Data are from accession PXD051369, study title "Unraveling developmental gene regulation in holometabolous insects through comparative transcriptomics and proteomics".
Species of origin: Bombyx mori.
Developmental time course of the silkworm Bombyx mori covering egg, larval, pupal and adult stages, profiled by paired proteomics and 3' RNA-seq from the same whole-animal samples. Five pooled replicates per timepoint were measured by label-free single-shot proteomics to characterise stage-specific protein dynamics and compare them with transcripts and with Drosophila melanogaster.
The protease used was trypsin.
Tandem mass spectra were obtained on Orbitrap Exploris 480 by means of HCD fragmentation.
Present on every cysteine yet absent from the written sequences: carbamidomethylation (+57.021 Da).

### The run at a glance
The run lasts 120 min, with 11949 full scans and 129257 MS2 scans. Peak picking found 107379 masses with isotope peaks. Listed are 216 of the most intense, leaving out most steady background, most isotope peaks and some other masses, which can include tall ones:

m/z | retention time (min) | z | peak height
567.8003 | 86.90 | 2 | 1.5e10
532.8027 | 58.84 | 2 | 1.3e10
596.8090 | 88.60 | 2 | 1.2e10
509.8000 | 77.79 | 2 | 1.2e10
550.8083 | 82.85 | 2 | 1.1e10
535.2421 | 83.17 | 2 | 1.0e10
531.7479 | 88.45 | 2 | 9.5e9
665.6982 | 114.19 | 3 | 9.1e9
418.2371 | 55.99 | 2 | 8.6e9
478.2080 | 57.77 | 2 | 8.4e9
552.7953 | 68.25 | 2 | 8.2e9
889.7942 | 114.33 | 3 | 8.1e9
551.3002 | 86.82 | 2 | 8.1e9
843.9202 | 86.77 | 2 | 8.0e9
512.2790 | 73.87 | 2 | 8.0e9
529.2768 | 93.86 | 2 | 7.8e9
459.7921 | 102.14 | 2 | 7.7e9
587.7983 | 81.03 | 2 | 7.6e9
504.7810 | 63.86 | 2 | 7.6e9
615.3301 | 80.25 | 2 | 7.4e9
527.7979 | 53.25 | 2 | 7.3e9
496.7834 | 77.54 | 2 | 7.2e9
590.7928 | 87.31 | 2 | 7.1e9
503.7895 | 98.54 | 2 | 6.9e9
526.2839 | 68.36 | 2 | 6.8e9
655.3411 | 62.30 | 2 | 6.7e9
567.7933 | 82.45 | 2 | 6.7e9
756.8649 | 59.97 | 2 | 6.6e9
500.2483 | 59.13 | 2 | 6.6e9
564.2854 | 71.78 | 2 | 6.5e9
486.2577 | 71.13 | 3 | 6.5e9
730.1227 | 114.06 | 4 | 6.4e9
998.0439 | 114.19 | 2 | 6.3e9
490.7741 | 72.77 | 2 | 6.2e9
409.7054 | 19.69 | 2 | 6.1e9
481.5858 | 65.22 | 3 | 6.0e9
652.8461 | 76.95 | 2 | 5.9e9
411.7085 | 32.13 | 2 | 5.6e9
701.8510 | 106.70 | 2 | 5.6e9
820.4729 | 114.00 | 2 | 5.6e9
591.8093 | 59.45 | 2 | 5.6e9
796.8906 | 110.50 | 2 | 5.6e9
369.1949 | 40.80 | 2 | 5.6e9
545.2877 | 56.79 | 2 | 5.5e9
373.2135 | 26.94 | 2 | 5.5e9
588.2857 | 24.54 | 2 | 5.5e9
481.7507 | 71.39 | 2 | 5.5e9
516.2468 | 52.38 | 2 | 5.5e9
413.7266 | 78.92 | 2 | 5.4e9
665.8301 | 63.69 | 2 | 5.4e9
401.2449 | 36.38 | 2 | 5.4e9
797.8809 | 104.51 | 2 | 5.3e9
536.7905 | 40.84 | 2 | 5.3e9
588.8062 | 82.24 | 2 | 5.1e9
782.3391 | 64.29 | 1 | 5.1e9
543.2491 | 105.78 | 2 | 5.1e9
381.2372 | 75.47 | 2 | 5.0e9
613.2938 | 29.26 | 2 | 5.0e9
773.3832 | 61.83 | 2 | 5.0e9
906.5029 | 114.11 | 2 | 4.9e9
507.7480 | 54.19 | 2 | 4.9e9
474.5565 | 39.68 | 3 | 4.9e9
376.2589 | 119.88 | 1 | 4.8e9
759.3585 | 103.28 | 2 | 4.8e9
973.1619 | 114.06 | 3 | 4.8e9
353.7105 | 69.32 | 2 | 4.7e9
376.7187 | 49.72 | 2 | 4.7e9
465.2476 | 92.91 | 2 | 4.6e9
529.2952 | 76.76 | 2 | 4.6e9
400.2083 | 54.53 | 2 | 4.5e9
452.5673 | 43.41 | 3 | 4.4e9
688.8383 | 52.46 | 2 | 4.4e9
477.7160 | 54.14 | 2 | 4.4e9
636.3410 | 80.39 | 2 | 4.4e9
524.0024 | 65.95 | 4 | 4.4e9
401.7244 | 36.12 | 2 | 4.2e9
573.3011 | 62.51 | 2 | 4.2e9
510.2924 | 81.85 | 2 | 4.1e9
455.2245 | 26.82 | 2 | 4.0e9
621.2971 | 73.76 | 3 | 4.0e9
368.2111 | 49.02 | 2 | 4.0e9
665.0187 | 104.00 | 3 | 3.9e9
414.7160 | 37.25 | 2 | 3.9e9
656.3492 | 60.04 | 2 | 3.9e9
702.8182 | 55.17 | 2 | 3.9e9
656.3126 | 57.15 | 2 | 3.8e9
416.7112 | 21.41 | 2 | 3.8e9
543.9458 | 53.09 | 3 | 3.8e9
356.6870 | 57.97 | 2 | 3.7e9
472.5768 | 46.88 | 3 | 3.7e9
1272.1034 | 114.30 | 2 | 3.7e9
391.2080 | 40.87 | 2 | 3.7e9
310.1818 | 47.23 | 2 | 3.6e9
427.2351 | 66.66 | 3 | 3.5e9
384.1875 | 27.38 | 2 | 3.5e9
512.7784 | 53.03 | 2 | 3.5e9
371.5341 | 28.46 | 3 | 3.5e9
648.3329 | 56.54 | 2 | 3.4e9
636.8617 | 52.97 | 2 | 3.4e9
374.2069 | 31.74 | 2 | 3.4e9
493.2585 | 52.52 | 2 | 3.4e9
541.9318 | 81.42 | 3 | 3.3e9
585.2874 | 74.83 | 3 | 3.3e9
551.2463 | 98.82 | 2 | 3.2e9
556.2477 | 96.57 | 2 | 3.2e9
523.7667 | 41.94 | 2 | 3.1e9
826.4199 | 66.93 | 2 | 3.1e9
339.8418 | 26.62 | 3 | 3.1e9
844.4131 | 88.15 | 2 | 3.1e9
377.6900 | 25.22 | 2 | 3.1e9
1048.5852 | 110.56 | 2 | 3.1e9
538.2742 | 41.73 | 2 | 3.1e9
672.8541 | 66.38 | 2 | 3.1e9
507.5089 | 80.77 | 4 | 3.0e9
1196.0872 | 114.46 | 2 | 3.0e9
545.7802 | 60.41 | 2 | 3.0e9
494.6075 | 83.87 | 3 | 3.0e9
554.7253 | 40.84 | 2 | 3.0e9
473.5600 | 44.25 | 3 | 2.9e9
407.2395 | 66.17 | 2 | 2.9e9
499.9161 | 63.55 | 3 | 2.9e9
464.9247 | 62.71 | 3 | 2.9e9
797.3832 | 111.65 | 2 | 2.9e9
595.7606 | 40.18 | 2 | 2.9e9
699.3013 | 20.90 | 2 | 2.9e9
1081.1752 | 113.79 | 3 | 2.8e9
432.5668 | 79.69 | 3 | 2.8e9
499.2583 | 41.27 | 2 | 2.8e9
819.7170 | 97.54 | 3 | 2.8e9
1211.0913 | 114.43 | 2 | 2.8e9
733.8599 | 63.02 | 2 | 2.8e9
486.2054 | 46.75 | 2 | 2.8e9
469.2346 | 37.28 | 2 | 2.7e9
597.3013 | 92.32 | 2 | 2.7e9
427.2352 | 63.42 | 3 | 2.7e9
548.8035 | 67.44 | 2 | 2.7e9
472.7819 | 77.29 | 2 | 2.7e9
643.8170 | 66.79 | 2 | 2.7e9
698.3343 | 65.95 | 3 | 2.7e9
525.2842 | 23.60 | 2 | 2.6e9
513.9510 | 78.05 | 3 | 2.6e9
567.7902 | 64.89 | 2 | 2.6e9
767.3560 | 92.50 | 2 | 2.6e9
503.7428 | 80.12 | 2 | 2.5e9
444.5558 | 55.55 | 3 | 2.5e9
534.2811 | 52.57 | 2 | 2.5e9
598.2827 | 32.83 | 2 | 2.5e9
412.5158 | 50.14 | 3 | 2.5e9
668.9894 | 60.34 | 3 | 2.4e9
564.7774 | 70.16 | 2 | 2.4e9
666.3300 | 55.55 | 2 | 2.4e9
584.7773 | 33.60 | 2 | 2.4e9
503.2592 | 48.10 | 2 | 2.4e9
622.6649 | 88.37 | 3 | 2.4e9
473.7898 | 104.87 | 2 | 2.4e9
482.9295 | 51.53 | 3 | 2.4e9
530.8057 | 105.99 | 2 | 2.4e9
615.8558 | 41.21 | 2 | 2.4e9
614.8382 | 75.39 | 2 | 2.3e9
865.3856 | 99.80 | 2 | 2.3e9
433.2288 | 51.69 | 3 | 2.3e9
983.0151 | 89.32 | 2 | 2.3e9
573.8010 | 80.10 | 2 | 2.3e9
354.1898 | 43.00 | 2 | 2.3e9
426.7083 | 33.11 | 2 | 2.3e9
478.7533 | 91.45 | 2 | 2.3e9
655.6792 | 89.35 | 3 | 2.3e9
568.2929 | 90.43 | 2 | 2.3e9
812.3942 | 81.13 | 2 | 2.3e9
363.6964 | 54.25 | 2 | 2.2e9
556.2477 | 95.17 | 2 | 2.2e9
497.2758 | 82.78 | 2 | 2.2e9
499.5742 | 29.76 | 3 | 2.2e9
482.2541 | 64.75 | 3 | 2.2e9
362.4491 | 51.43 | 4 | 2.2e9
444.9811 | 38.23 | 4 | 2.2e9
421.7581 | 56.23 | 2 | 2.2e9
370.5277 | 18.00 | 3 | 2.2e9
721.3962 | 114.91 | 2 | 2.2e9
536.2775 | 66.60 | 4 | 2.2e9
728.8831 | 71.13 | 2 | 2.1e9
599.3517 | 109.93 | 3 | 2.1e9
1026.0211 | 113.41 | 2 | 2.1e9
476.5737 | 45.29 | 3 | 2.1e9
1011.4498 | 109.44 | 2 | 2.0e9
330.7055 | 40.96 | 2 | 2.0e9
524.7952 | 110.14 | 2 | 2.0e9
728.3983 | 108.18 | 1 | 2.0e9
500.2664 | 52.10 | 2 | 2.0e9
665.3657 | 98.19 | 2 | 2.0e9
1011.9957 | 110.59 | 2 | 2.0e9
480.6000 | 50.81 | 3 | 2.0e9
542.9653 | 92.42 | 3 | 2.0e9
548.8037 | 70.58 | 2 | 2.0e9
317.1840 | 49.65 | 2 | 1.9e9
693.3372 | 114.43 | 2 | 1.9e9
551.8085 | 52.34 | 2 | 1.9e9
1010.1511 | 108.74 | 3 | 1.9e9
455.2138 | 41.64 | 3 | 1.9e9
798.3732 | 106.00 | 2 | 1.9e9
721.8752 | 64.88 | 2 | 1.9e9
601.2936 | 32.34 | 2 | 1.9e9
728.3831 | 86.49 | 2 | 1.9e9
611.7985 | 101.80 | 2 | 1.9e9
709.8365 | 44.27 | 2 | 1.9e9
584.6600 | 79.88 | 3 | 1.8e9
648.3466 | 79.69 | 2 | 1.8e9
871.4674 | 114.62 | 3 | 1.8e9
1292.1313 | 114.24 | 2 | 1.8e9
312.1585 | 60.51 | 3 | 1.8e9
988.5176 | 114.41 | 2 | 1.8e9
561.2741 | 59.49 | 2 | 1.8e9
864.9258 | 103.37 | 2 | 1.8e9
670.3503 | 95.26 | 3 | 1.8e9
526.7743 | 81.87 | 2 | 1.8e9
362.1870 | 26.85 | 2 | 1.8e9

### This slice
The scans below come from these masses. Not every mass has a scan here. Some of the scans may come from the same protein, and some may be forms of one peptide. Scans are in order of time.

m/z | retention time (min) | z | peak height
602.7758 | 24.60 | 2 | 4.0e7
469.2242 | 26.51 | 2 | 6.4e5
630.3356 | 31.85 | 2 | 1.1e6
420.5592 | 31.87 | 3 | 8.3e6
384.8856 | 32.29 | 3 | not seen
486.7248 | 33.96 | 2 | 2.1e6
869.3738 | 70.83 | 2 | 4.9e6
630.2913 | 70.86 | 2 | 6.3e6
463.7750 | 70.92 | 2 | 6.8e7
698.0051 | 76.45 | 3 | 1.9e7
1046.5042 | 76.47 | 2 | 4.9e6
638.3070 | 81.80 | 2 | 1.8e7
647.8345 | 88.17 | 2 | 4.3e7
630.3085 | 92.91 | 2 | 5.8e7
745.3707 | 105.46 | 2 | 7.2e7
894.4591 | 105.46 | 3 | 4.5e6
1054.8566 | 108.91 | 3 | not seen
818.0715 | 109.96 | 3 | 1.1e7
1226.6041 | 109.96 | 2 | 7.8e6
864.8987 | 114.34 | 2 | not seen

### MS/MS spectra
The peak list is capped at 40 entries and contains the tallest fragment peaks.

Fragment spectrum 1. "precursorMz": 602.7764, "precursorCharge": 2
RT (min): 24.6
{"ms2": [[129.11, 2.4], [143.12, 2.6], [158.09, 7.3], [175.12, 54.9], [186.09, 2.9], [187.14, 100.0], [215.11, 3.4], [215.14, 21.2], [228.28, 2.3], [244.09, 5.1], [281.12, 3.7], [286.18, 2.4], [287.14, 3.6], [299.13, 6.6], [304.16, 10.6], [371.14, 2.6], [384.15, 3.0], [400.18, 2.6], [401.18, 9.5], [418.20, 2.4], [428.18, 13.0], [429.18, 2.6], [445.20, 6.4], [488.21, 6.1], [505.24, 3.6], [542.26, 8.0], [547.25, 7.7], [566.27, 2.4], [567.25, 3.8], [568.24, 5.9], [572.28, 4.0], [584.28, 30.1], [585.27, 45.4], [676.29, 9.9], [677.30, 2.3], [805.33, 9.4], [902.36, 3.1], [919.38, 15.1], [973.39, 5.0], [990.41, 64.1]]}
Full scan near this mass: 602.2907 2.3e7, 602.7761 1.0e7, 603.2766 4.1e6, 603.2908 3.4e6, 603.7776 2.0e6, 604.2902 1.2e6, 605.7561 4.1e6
Fragment assignments: 187.14 a2, 990.41 y8, 175.12 y1, 215.14 b2, 919.38 y7, 304.16 y2, 676.29 y5, 805.33 y6, 547.25 y4, 158.09 y1-NH3, 244.09 int(NE), 973.39 y8-NH3, 287.14 y2-NH3, 186.09 int(AN), 286.18 b3, 129.11 immonium R
Ranked matches:
1. TIANEENEER, probability 98%
Source protein: H(+)-transporting two-sector ATPase (100037424, A1E9B3)

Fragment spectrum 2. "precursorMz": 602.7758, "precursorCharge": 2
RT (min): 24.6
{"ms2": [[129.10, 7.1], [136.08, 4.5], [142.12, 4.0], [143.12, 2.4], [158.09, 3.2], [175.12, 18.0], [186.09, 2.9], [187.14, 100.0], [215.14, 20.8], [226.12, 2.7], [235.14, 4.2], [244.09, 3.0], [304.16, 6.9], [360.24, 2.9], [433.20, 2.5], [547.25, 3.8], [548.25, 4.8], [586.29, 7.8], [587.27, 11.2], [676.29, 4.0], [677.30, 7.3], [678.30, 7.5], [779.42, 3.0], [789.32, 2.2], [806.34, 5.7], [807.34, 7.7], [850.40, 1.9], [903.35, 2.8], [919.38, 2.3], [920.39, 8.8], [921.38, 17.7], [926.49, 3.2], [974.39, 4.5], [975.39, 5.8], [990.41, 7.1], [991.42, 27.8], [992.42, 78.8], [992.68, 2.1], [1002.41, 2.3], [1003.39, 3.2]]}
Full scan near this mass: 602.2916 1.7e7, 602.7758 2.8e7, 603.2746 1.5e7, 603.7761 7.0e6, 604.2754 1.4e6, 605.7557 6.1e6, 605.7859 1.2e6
The same precursor as scan 1 and at about the same time. Shared peaks include scan 1's b2, y1, y2, y4, y5, y7 and y8.
Fragment assignments: 187.14 a2, 215.14 b2, 175.12 y1, 990.41 y8, 304.16 y2, 676.29 y5, 547.25 y4, 158.09 y1-NH3, 244.09 int(NE), 186.09 int(AN), 433.20 y3, 919.38 y7
Ranked matches:
1. TIANEENEER, probability 99%
Source protein: H(+)-transporting two-sector ATPase (100037424, A1E9B3)

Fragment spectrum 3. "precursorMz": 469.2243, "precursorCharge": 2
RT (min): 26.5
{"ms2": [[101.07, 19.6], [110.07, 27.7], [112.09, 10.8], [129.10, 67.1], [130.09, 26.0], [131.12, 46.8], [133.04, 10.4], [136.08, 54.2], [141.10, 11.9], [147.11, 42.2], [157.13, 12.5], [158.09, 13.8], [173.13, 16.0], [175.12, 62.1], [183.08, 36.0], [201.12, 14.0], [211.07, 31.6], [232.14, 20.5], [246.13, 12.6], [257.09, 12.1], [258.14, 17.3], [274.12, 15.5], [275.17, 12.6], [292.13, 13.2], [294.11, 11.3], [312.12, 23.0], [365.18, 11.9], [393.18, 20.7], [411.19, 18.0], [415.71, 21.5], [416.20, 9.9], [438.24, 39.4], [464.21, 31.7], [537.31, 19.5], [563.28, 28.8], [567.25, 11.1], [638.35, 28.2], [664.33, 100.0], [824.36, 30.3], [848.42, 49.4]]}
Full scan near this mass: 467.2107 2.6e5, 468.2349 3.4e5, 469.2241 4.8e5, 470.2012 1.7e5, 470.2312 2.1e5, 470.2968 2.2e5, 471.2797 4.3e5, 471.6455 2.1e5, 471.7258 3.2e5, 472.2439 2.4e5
Fragment assignments: 664.33 y6, 175.12 y1, 464.21 y4, 824.36 y7, 563.28 y5, 274.12 b2, 158.09 y1-NH3, 246.13 a2, 112.09 immonium R-NH3, 133.04 immonium C(cam)
Ranked matches:
1. LCTVSSDR, probability 95%
Source protein: WD repeat-containing protein 18 (101742973, A0A8R1WM25)

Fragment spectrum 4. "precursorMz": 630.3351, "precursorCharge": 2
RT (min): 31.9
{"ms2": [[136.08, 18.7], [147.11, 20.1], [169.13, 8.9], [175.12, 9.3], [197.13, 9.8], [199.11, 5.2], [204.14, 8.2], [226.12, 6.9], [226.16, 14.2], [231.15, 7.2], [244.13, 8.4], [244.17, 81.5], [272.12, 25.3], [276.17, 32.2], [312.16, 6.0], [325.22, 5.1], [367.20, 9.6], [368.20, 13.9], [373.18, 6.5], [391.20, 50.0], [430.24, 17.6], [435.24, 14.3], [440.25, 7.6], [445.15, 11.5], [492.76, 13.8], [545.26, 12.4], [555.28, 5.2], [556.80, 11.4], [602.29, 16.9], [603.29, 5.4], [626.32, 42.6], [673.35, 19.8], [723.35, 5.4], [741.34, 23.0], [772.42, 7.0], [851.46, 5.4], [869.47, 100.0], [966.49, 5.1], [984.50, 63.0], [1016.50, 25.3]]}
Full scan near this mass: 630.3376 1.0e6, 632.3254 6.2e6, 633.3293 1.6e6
Fragment assignments: 869.47 y8, 244.17 y2, 984.50 y9, 391.20 b3, 626.32 int(PVKDGE), 276.17 b2, 1016.50 b9, 147.11 y1, 673.35 y6, 435.24 y8 2+, 226.16 y2-H2O, 492.76 y9 2+, 545.26 y5, 556.80 y10 2+, 197.13 int(PV), 169.13 int(PV-CO), 244.13 int(KD), 772.42 y7, 373.18 b3-H2O, 312.16 int(DPV), 851.46 y8-H2O, 325.22 int(PVK), 966.49 y9-H2O
Ranked matches:
1. FKDPVKDGEPK, probability 99%
Source protein: H(+)-transporting two-sector ATPase (100037424, A1E9B3)

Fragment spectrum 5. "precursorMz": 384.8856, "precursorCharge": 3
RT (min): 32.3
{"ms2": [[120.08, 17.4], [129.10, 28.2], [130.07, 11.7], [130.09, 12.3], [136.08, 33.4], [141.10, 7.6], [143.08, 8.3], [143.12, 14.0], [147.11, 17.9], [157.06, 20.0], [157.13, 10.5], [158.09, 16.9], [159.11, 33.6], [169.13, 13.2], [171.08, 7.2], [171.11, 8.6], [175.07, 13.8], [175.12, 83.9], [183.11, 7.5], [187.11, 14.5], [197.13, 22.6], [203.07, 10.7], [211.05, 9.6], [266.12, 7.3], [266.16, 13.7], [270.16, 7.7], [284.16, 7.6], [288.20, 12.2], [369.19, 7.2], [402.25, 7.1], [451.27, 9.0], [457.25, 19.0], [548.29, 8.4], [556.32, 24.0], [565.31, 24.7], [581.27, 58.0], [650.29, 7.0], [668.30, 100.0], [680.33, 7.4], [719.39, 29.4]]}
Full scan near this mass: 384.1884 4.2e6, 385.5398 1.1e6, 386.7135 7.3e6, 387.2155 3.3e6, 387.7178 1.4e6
Fragment assignments: -
Ranked matches: no peptide assigned

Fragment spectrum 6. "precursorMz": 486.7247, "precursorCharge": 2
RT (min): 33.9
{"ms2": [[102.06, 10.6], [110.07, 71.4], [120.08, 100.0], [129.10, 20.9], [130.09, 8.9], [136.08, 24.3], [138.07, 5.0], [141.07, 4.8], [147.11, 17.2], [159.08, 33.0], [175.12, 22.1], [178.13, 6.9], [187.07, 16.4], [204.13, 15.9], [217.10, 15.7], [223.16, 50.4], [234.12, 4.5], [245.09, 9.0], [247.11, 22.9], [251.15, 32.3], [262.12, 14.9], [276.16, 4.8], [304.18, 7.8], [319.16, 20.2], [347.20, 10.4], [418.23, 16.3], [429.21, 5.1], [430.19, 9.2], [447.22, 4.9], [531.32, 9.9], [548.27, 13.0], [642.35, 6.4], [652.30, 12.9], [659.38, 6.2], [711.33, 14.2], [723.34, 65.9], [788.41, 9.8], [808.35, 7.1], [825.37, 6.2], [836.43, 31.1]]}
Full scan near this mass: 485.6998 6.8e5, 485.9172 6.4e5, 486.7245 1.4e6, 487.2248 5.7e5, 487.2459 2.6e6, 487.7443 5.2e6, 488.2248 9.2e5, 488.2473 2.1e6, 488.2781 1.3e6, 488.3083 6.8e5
Fragment assignments: 120.08 immonium F, 136.08 immonium Y, 129.10 y1-H2O, 319.16 y3, 147.11 y1, 204.13 y2, 262.12 b2, 711.33 y6, 548.27 y5, 430.19 y4-NH3, 245.09 b2-NH3, 130.09 y1-NH3, 808.35 y7-NH3, 825.37 y7, 429.21 y4-H2O, 447.22 y4, 234.12 a2
Ranked matches:
1. FNYTQN[Deamidated]GK, probability 99%
Source protein: Uridine diphosphate glucose pyrophosphatase NUDT14 (101741144, A0A8R2M7W0)

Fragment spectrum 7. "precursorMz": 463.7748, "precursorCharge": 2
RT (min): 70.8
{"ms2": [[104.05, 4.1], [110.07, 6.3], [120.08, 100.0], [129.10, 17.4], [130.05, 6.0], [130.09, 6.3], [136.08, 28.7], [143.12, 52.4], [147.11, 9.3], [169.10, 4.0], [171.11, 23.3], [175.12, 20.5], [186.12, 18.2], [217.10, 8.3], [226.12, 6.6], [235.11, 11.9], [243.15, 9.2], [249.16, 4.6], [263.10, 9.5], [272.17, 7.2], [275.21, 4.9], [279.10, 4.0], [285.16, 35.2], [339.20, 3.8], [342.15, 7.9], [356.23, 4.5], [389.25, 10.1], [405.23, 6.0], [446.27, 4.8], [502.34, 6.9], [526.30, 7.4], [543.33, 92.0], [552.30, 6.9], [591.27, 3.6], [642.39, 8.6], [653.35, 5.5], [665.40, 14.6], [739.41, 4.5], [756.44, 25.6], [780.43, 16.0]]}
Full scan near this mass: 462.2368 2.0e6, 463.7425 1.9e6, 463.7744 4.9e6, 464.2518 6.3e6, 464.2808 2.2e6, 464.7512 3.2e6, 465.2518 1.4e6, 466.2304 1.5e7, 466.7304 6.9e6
Fragment assignments: 543.33 y5, 143.12 a2, 285.16 b3, 756.44 y7, 171.11 b2, 175.12 y1, 642.39 y6, 526.30 y5-NH3, 272.17 y5 2+, 446.27 y4, 739.41 y7-NH3
Ranked matches:
1. GINVPSLAR, probability 99%
Source protein: H(+)-transporting two-sector ATPase (100037424, A1E9B3)

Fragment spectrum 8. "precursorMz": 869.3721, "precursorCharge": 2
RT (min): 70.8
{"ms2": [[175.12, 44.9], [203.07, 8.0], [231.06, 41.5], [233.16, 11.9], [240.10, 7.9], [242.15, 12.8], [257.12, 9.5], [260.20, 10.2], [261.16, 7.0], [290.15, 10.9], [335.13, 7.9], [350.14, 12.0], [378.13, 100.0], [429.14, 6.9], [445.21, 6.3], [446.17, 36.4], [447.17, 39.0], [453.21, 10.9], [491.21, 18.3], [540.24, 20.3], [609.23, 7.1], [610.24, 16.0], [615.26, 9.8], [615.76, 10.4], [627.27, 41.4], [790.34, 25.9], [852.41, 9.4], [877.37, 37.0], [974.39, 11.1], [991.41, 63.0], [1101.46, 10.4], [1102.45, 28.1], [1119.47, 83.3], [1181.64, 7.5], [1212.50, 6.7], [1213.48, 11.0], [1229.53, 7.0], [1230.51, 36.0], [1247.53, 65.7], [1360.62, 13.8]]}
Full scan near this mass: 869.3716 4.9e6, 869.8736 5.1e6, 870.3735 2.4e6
Fragment assignments: 378.13 b3, 1119.47 y9, 1247.53 y10, 991.41 y8, 175.12 y1, 231.06 b2, 627.27 y5, 877.37 y7, 1230.51 y10-NH3, 1102.45 y9-NH3, 790.34 y6, 540.24 y4, 491.21 b4, 1360.62 y11, 242.15 int(LQ), 350.14 a3, 233.16 int(FL-CO), 974.39 y8-NH3, 290.15 y2, 453.21 y3, 1101.46 y9-H2O, 615.76 y10-H2O 2+ M+1, 615.26 y10-H2O 2+, 257.12 int(QQ), 203.07 a2, 261.16 int(FL), 1229.53 y10-H2O
Ranked matches:
1. DDFLQQNSYSSYDR, probability 99%
Source protein: H(+)-transporting two-sector ATPase (100037424, A1E9B3)

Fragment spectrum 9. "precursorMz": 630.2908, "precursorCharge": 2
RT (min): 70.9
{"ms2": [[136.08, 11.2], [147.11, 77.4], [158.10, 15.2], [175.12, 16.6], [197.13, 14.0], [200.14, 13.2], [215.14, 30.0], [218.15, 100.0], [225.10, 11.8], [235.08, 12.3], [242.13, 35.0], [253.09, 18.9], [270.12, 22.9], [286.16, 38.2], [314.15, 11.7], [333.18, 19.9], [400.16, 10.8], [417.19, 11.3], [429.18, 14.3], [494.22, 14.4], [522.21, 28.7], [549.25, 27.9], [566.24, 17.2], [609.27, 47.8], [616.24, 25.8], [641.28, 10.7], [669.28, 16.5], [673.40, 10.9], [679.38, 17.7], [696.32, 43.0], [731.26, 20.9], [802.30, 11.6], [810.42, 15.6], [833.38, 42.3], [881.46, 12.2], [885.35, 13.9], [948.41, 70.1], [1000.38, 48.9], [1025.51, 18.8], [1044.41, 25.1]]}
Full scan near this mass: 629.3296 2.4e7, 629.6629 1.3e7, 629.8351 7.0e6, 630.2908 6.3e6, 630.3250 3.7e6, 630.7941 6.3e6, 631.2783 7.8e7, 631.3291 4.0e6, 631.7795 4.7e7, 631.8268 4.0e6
Fragment assignments: 1025.51 y9, 679.38 y5, 175.12 y1, 810.42 y6, 235.08 b2, 881.46 y7, 136.08 immonium Y
Ranked matches:
1. M[Oxidation]SGSAMYELVR, probability 90%
Source protein: H(+)-transporting two-sector ATPase (100037424, A1E9B3)

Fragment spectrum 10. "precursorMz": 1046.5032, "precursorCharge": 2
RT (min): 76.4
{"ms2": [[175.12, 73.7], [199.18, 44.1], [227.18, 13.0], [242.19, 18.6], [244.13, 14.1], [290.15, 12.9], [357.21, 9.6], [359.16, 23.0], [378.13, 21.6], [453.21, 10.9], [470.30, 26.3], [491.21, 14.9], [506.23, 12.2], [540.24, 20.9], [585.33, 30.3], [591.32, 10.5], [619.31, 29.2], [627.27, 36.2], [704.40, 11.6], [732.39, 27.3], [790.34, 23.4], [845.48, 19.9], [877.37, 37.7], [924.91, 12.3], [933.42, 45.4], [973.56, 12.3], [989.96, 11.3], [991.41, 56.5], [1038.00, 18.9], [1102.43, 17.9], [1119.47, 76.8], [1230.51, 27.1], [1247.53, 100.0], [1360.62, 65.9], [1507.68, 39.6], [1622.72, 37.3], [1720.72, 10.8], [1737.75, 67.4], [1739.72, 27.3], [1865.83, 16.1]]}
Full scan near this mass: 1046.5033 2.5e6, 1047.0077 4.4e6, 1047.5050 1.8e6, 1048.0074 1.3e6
Relative to scan 8, this peptide measures about 354.26 Da heavier. Shared peaks include scan 8's y4, y5, y6, y7, y8, y9, y10 and y11. Moved by the same mass: scan 8's b2 to 585.33 (b5 here), b3 to 732.39 (b6 here), b4 to 845.48 (b7 here).
Fragment assignments: 1247.53 y10, 1119.47 y9, 175.12 y1, 1737.75 y14, 1360.62 y11, 991.41 y8, 933.42 y15 2+, 199.18 a2, 1507.68 y12, 877.37 y7, 1622.72 y13, 627.27 y5, 585.33 b5, 732.39 b6, 1230.51 y10-NH3, 470.30 b4, 790.34 y6, 359.16 int(KDD), 378.13 int(DDF), 540.24 y4, 845.48 b7, 1038.00 p-NH3 2+, 242.19 int(LK), 1865.83 y15, 491.21 int(DDFL), 244.13 int(KD), 227.18 b2, 290.15 y2, 924.91 y15-NH3 2+, 506.23 int(KDDF), 704.40 a6, 989.96 y16 2+, 453.21 y3, 1720.72 y14-NH3, 357.21 int(LKD)
Ranked matches:
1. LLKDDFLQQNSYSSYDR, probability 99%
Source protein: H(+)-transporting two-sector ATPase (100037424, A1E9B3)

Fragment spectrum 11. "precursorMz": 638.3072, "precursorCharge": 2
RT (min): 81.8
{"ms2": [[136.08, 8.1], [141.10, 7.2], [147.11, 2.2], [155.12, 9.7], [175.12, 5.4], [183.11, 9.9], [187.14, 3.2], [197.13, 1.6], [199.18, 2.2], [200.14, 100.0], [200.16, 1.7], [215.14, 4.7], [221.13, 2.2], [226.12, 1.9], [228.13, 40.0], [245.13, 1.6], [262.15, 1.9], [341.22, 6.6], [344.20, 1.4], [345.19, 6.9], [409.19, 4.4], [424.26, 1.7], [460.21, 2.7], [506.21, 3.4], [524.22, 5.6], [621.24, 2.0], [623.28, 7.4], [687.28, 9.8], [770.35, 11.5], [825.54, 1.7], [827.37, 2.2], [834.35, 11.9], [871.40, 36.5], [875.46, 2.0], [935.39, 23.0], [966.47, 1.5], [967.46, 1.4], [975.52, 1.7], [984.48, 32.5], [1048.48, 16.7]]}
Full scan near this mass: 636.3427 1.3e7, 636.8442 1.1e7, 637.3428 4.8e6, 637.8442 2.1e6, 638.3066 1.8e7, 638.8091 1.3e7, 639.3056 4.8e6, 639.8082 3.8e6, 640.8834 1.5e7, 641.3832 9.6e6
Fragment assignments: 200.14 a2, 228.13 b2, 871.40 y7-CH4SO, 984.48 y8-CH4SO, 935.39 y7, 1048.48 y8, 834.35 y6, 770.35 y6-CH4SO, 687.28 y5, 136.08 immonium Y, 623.28 y5-CH4SO, 345.19 y3-CH4SO, 341.22 b3, 524.22 y4, 175.12 y1, 215.14 int(IT), 409.19 y3, 187.14 int(IT-CO), 460.21 y4-CH4SO, 262.15 y2, 424.26 b4-H2O, 245.13 y2-NH3, 197.13 int(IT-H2O)
Ranked matches:
1. NIITFYDM[Oxidation]SR, probability 99%
Source protein: H(+)-transporting two-sector ATPase (100037424, A1E9B3)

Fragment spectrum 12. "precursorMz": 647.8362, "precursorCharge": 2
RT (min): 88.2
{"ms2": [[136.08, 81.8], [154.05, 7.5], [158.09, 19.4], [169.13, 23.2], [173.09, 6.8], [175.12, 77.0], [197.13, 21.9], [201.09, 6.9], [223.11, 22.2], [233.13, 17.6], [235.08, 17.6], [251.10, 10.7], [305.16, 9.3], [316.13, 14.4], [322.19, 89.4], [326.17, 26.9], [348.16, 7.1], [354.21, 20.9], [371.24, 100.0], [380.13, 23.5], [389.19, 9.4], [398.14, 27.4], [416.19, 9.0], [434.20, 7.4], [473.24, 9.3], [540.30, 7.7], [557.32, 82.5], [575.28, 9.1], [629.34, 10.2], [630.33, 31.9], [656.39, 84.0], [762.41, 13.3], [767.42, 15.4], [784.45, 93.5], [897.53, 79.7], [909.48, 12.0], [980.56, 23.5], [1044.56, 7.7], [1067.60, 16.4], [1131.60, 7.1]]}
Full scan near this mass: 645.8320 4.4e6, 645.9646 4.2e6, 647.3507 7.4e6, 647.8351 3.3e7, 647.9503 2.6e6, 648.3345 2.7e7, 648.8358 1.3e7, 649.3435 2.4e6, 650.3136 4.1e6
Fragment assignments: 371.24 y3, 784.45 y6, 656.39 y5, 557.32 y4, 136.08 immonium Y, 897.53 y7, 175.12 y1, 398.14 b3, 980.56 y8-CH4SO, 380.13 b3-H2O, 169.13 int(PV-CO), 223.11 a2, 197.13 int(PV), 354.21 y3-NH3, 158.09 y1-NH3, 235.08 int(SM[Oxidation]), 1067.60 y9-CH4SO, 767.42 y6-NH3, 251.10 b2, 389.19 int(M[Oxidation]LQ), 575.28 b5-CH4SO, 540.30 y4-NH3, 1044.56 y8, 348.16 int(SM[Oxidation]L), 1131.60 y9
Ranked matches:
1. YSM[Oxidation]LQVWPVR, probability 99%
Source protein: H(+)-transporting two-sector ATPase (100037424, A1E9B3)

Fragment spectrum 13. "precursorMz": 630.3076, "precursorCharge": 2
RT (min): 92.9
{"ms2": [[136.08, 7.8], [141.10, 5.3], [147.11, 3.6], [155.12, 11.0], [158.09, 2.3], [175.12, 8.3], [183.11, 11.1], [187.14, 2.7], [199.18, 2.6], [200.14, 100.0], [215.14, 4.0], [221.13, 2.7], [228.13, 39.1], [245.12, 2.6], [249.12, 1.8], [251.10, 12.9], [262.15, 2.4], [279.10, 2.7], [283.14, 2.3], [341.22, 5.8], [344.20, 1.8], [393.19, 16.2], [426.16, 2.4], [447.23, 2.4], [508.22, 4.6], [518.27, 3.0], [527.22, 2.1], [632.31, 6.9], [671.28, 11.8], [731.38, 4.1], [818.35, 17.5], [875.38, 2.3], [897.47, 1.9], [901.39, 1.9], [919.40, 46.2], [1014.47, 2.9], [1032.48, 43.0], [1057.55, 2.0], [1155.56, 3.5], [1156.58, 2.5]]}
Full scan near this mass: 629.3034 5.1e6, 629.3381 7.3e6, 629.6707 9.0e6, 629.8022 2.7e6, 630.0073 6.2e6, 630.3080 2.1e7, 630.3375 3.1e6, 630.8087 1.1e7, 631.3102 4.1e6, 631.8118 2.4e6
Relative to scan 11, this peptide measures about 16.00 Da lighter. Shared peaks include that scan's b2, b3, y1 and y2. Shifted by that mass: that scan's y3 to 393.19, y4 to 508.22, y5 to 671.28, y6 to 818.35, y7 to 919.40.
Fragment assignments: 200.14 a2, 919.40 y7, 1032.48 y8, 228.13 b2, 818.35 y6, 393.19 y3, 251.10 int(YD-CO), 671.28 y5, 175.12 y1, 136.08 immonium Y, 341.22 b3, 508.22 y4, 215.14 int(IT), 1014.47 y8-H2O, 187.14 int(IT-CO), 279.10 int(YD), 221.13 int(TF-CO), 245.12 y2-NH3, 262.15 y2, 158.09 y1-NH3, 527.22 int(TFYD), 901.39 y7-H2O, 249.12 int(TF)
Ranked matches:
1. NIITFYDMSR, probability 99%
Source protein: H(+)-transporting two-sector ATPase (100037424, A1E9B3)
Likely also present: GDITKLEIDAVVNAANSR, charge 3, m/z 629.33; its peaks: 447.23 y4, 518.27 y5, 632.31 y6, 731.38 y7

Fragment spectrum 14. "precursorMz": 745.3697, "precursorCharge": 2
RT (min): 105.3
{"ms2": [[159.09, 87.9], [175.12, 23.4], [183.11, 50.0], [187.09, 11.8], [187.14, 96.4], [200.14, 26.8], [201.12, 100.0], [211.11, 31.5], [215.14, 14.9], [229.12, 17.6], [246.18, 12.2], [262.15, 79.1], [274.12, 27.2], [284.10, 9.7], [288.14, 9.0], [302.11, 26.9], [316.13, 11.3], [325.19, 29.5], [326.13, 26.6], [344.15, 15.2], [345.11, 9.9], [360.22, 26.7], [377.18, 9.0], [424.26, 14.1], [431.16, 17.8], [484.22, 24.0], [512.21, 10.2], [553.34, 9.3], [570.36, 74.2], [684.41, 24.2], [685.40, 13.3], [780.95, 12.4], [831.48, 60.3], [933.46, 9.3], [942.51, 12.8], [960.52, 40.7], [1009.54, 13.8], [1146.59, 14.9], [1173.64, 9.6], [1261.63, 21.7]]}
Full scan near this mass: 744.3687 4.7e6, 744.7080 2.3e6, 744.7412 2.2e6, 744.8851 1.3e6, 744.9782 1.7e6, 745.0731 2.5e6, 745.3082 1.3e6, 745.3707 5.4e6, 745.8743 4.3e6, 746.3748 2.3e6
Fragment assignments: 201.12 a2, 159.09 immonium W, 570.36 y5, 831.48 y7, 960.52 y8, 211.11 b2-H2O, 325.19 int(NPL), 274.12 int(DW-CO), 302.11 int(DW), 360.22 y3, 326.13 b3-H2O, 684.41 y6, 1261.63 y10, 431.16 int(DWE), 229.12 b2, 344.15 b3, 1146.59 y9, 424.26 int(PLNV), 942.51 y8-H2O, 246.18 y2, 316.13 int(WE), 512.21 b4-H2O, 553.34 y5-NH3, 288.14 int(WE-CO)
Ranked matches:
1. EVDWEFNPLNVK, probability 99%
Source protein: H(+)-transporting two-sector ATPase (100037424, A1E9B3)

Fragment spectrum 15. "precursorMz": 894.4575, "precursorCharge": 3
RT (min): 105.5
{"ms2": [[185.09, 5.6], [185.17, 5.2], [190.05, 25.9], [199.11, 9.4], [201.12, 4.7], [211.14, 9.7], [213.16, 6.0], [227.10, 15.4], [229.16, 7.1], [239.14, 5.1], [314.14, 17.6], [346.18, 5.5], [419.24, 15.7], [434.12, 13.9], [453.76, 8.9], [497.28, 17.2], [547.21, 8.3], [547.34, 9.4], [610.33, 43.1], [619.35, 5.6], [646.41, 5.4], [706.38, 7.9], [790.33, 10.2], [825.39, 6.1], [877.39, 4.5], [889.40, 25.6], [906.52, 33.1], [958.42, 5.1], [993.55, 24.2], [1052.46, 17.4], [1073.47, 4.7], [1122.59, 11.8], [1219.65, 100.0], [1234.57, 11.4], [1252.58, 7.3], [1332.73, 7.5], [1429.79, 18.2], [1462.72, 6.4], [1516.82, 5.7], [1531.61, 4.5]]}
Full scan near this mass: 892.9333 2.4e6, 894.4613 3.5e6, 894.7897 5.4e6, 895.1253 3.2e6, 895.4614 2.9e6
Fragment assignments: 1219.65 y10, 610.33 y10 2+, 906.52 y7, 190.05 b1, 889.40 b7, 993.55 y8, 1429.79 y12, 314.14 int(PES), 1052.46 b8, 497.28 y8 2+, 419.24 y3, 227.10 int(PE), 434.12 b3, 1122.59 y9, 1234.57 b10-H2O, 790.33 b6, 211.14 int(PL), 199.11 int(PE-CO), 547.34 y4, 453.76 y7 2+, 547.21 b4, 1332.73 y11, 1252.58 b10, 1462.72 b12, 1516.82 y13, 185.09 int(SP), 646.41 y5, 201.12 int(LS)
Ranked matches:
1. [Acetyl]-M[Oxidation]EDLKDVYLSPLPESPYVKPFR, probability 99%
Source protein: Uridine diphosphate glucose pyrophosphatase NUDT14 (101741144, A0A8R2M7W0)

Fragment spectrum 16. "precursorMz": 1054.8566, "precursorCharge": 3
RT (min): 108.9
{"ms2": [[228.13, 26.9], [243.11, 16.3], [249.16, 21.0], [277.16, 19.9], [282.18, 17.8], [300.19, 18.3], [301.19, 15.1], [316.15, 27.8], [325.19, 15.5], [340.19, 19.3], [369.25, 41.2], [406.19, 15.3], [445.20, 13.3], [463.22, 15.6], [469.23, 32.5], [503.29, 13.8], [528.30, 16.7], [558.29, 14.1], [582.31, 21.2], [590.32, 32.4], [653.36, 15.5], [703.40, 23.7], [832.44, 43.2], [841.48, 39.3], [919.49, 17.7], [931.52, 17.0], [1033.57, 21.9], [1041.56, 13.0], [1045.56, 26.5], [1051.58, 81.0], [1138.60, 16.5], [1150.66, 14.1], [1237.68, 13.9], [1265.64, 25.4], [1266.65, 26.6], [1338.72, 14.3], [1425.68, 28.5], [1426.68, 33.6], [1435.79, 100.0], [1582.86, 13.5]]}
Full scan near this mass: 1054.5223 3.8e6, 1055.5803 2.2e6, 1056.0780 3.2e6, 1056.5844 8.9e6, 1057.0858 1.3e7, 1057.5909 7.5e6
Fragment assignments: 832.44 y7, 469.23 int(PIEE), 590.32 y5, 1425.68 y12, 228.13 b2, 1266.65 y11 M+1, 1045.56 y9, 1265.64 y11, 703.40 y6, 340.19 int(PIE), 931.52 y8, 325.19 b3, 503.29 y4
Ranked matches:
1. NLPIEEIAKEEVLEECGYNVELSNLEK with an M+1 precursor, probability 90%
Source protein: Uridine diphosphate glucose pyrophosphatase NUDT14 (101741144, A0A8R2M7W0)

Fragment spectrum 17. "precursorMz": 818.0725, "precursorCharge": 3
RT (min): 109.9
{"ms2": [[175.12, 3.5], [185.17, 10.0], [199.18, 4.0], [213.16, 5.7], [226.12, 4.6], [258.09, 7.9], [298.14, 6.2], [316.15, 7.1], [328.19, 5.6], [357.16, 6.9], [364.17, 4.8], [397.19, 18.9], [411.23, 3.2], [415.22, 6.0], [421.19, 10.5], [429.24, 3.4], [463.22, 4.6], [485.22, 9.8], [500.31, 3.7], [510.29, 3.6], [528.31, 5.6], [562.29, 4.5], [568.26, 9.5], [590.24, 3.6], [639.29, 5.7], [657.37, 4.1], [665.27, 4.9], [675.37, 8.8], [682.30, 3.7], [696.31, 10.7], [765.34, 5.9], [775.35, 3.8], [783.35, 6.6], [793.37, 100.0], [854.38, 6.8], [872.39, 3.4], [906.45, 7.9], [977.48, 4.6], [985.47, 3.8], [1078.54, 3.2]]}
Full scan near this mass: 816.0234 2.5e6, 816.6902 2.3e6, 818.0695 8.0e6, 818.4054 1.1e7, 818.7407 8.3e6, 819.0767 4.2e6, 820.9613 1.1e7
Fragment assignments: 793.37 y8, 397.19 y8 2+, 696.31 y7, 421.19 y4, 185.17 a2, 485.22 int(PCVQ), 568.26 y5, 675.37 b6, 906.45 y9, 258.09 int(PC), 316.15 int(LDS), 357.16 int(PCV), 298.14 int(LDS-H2O), 415.22 b4, 213.16 b2, 639.29 y6, 328.19 b3, 528.31 b5, 364.17 y3, 977.48 y10, 226.12 int(PGA), 463.22 int(DSLF), 657.37 b6-H2O, 500.31 a5, 510.29 b5-H2O, 590.24 int(PGAFGC), 1078.54 y11
Ranked matches:
1. VLDSLFPCVQGGTTAIPGAFGCGK, probability 99%
Source protein: H(+)-transporting two-sector ATPase (100037424, A1E9B3)

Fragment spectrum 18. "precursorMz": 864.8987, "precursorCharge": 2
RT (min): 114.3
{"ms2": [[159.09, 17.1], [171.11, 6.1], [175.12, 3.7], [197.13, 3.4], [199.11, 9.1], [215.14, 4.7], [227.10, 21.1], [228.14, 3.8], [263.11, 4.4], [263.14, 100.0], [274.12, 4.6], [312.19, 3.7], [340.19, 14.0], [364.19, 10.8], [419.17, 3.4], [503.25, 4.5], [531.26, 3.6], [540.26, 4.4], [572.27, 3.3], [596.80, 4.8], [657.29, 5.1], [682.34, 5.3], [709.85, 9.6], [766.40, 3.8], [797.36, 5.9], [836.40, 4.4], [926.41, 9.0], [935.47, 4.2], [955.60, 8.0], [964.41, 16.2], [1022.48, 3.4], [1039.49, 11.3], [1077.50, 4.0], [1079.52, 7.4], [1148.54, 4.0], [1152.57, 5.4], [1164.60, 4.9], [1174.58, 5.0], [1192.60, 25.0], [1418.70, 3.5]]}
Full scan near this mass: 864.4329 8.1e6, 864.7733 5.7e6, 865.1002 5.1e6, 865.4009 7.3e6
Fragment assignments: 1039.49 y9, 926.41 y8, 797.36 y7, 1152.57 y10, 682.34 y6, 175.12 y1
Ranked matches:
1. ADFDQLLEDMSAAFR, probability 90%
Source protein: H(+)-transporting two-sector ATPase (100037424, A1E9B3)

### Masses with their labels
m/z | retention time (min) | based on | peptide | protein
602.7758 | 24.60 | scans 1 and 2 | TIANEENEER | H(+)-transporting two-sector ATPase (A1E9B3)
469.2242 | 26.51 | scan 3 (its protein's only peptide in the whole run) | LCTVSSDR | WD repeat-containing protein 18 (A0A8R1WM25) (rests on one peptide)
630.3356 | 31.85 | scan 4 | FKDPVKDGEPK | H(+)-transporting two-sector ATPase (A1E9B3)
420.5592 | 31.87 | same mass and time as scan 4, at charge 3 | FKDPVKDGEPK | H(+)-transporting two-sector ATPase (A1E9B3)
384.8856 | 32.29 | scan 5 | unlabelled | -
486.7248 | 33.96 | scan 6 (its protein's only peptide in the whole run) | FNYTQN[Deamidated]GK | Uridine diphosphate glucose pyrophosphatase NUDT14 (A0A8R2M7W0) (rests on one peptide)
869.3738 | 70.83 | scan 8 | DDFLQQNSYSSYDR | H(+)-transporting two-sector ATPase (A1E9B3)
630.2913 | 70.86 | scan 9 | M[Oxidation]SGSAMYELVR | H(+)-transporting two-sector ATPase (A1E9B3)
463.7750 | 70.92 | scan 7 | GINVPSLAR | H(+)-transporting two-sector ATPase (A1E9B3)
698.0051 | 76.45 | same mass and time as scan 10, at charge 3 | LLKDDFLQQNSYSSYDR | H(+)-transporting two-sector ATPase (A1E9B3)
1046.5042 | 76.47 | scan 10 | LLKDDFLQQNSYSSYDR | H(+)-transporting two-sector ATPase (A1E9B3)
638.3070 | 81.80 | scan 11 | NIITFYDM[Oxidation]SR | H(+)-transporting two-sector ATPase (A1E9B3)
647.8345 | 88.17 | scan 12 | YSM[Oxidation]LQVWPVR | H(+)-transporting two-sector ATPase (A1E9B3)
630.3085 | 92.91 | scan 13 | NIITFYDMSR | H(+)-transporting two-sector ATPase (A1E9B3)
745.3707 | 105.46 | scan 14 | EVDWEFNPLNVK | H(+)-transporting two-sector ATPase (A1E9B3)
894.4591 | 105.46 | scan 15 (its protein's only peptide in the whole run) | [Acetyl]-M[Oxidation]EDLKDVYLSPLPESPYVKPFR | Uridine diphosphate glucose pyrophosphatase NUDT14 (A0A8R2M7W0) (rests on one peptide)
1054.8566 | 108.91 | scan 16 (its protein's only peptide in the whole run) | NLPIEEIAKEEVLEECGYNVELSNLEK with an M+1 precursor | Uridine diphosphate glucose pyrophosphatase NUDT14 (A0A8R2M7W0) (rests on one peptide)
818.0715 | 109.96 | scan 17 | VLDSLFPCVQGGTTAIPGAFGCGK | H(+)-transporting two-sector ATPase (A1E9B3)
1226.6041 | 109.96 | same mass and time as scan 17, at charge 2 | VLDSLFPCVQGGTTAIPGAFGCGK | H(+)-transporting two-sector ATPase (A1E9B3)
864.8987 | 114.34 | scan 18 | ADFDQLLEDMSAAFR | H(+)-transporting two-sector ATPase (A1E9B3)

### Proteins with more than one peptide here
- Scans 1, 2, 4, 7, 8, 9, 10, 11, 12, 13, 14, 17 and 18: 11 peptides of H(+)-transporting two-sector ATPase (100037424, A1E9B3). These scans cover residues 9-18, 35-45, 122-142, 203-212, 233-256, 514-530, 543-552, 586-596 and 599-613 of its 617 residues.
- Scans 6, 15 and 16: 3 peptides of Uridine diphosphate glucose pyrophosphatase NUDT14 (101741144, A0A8R2M7W0). These scans cover residues 1-30 and 103-129 of its 211 residues.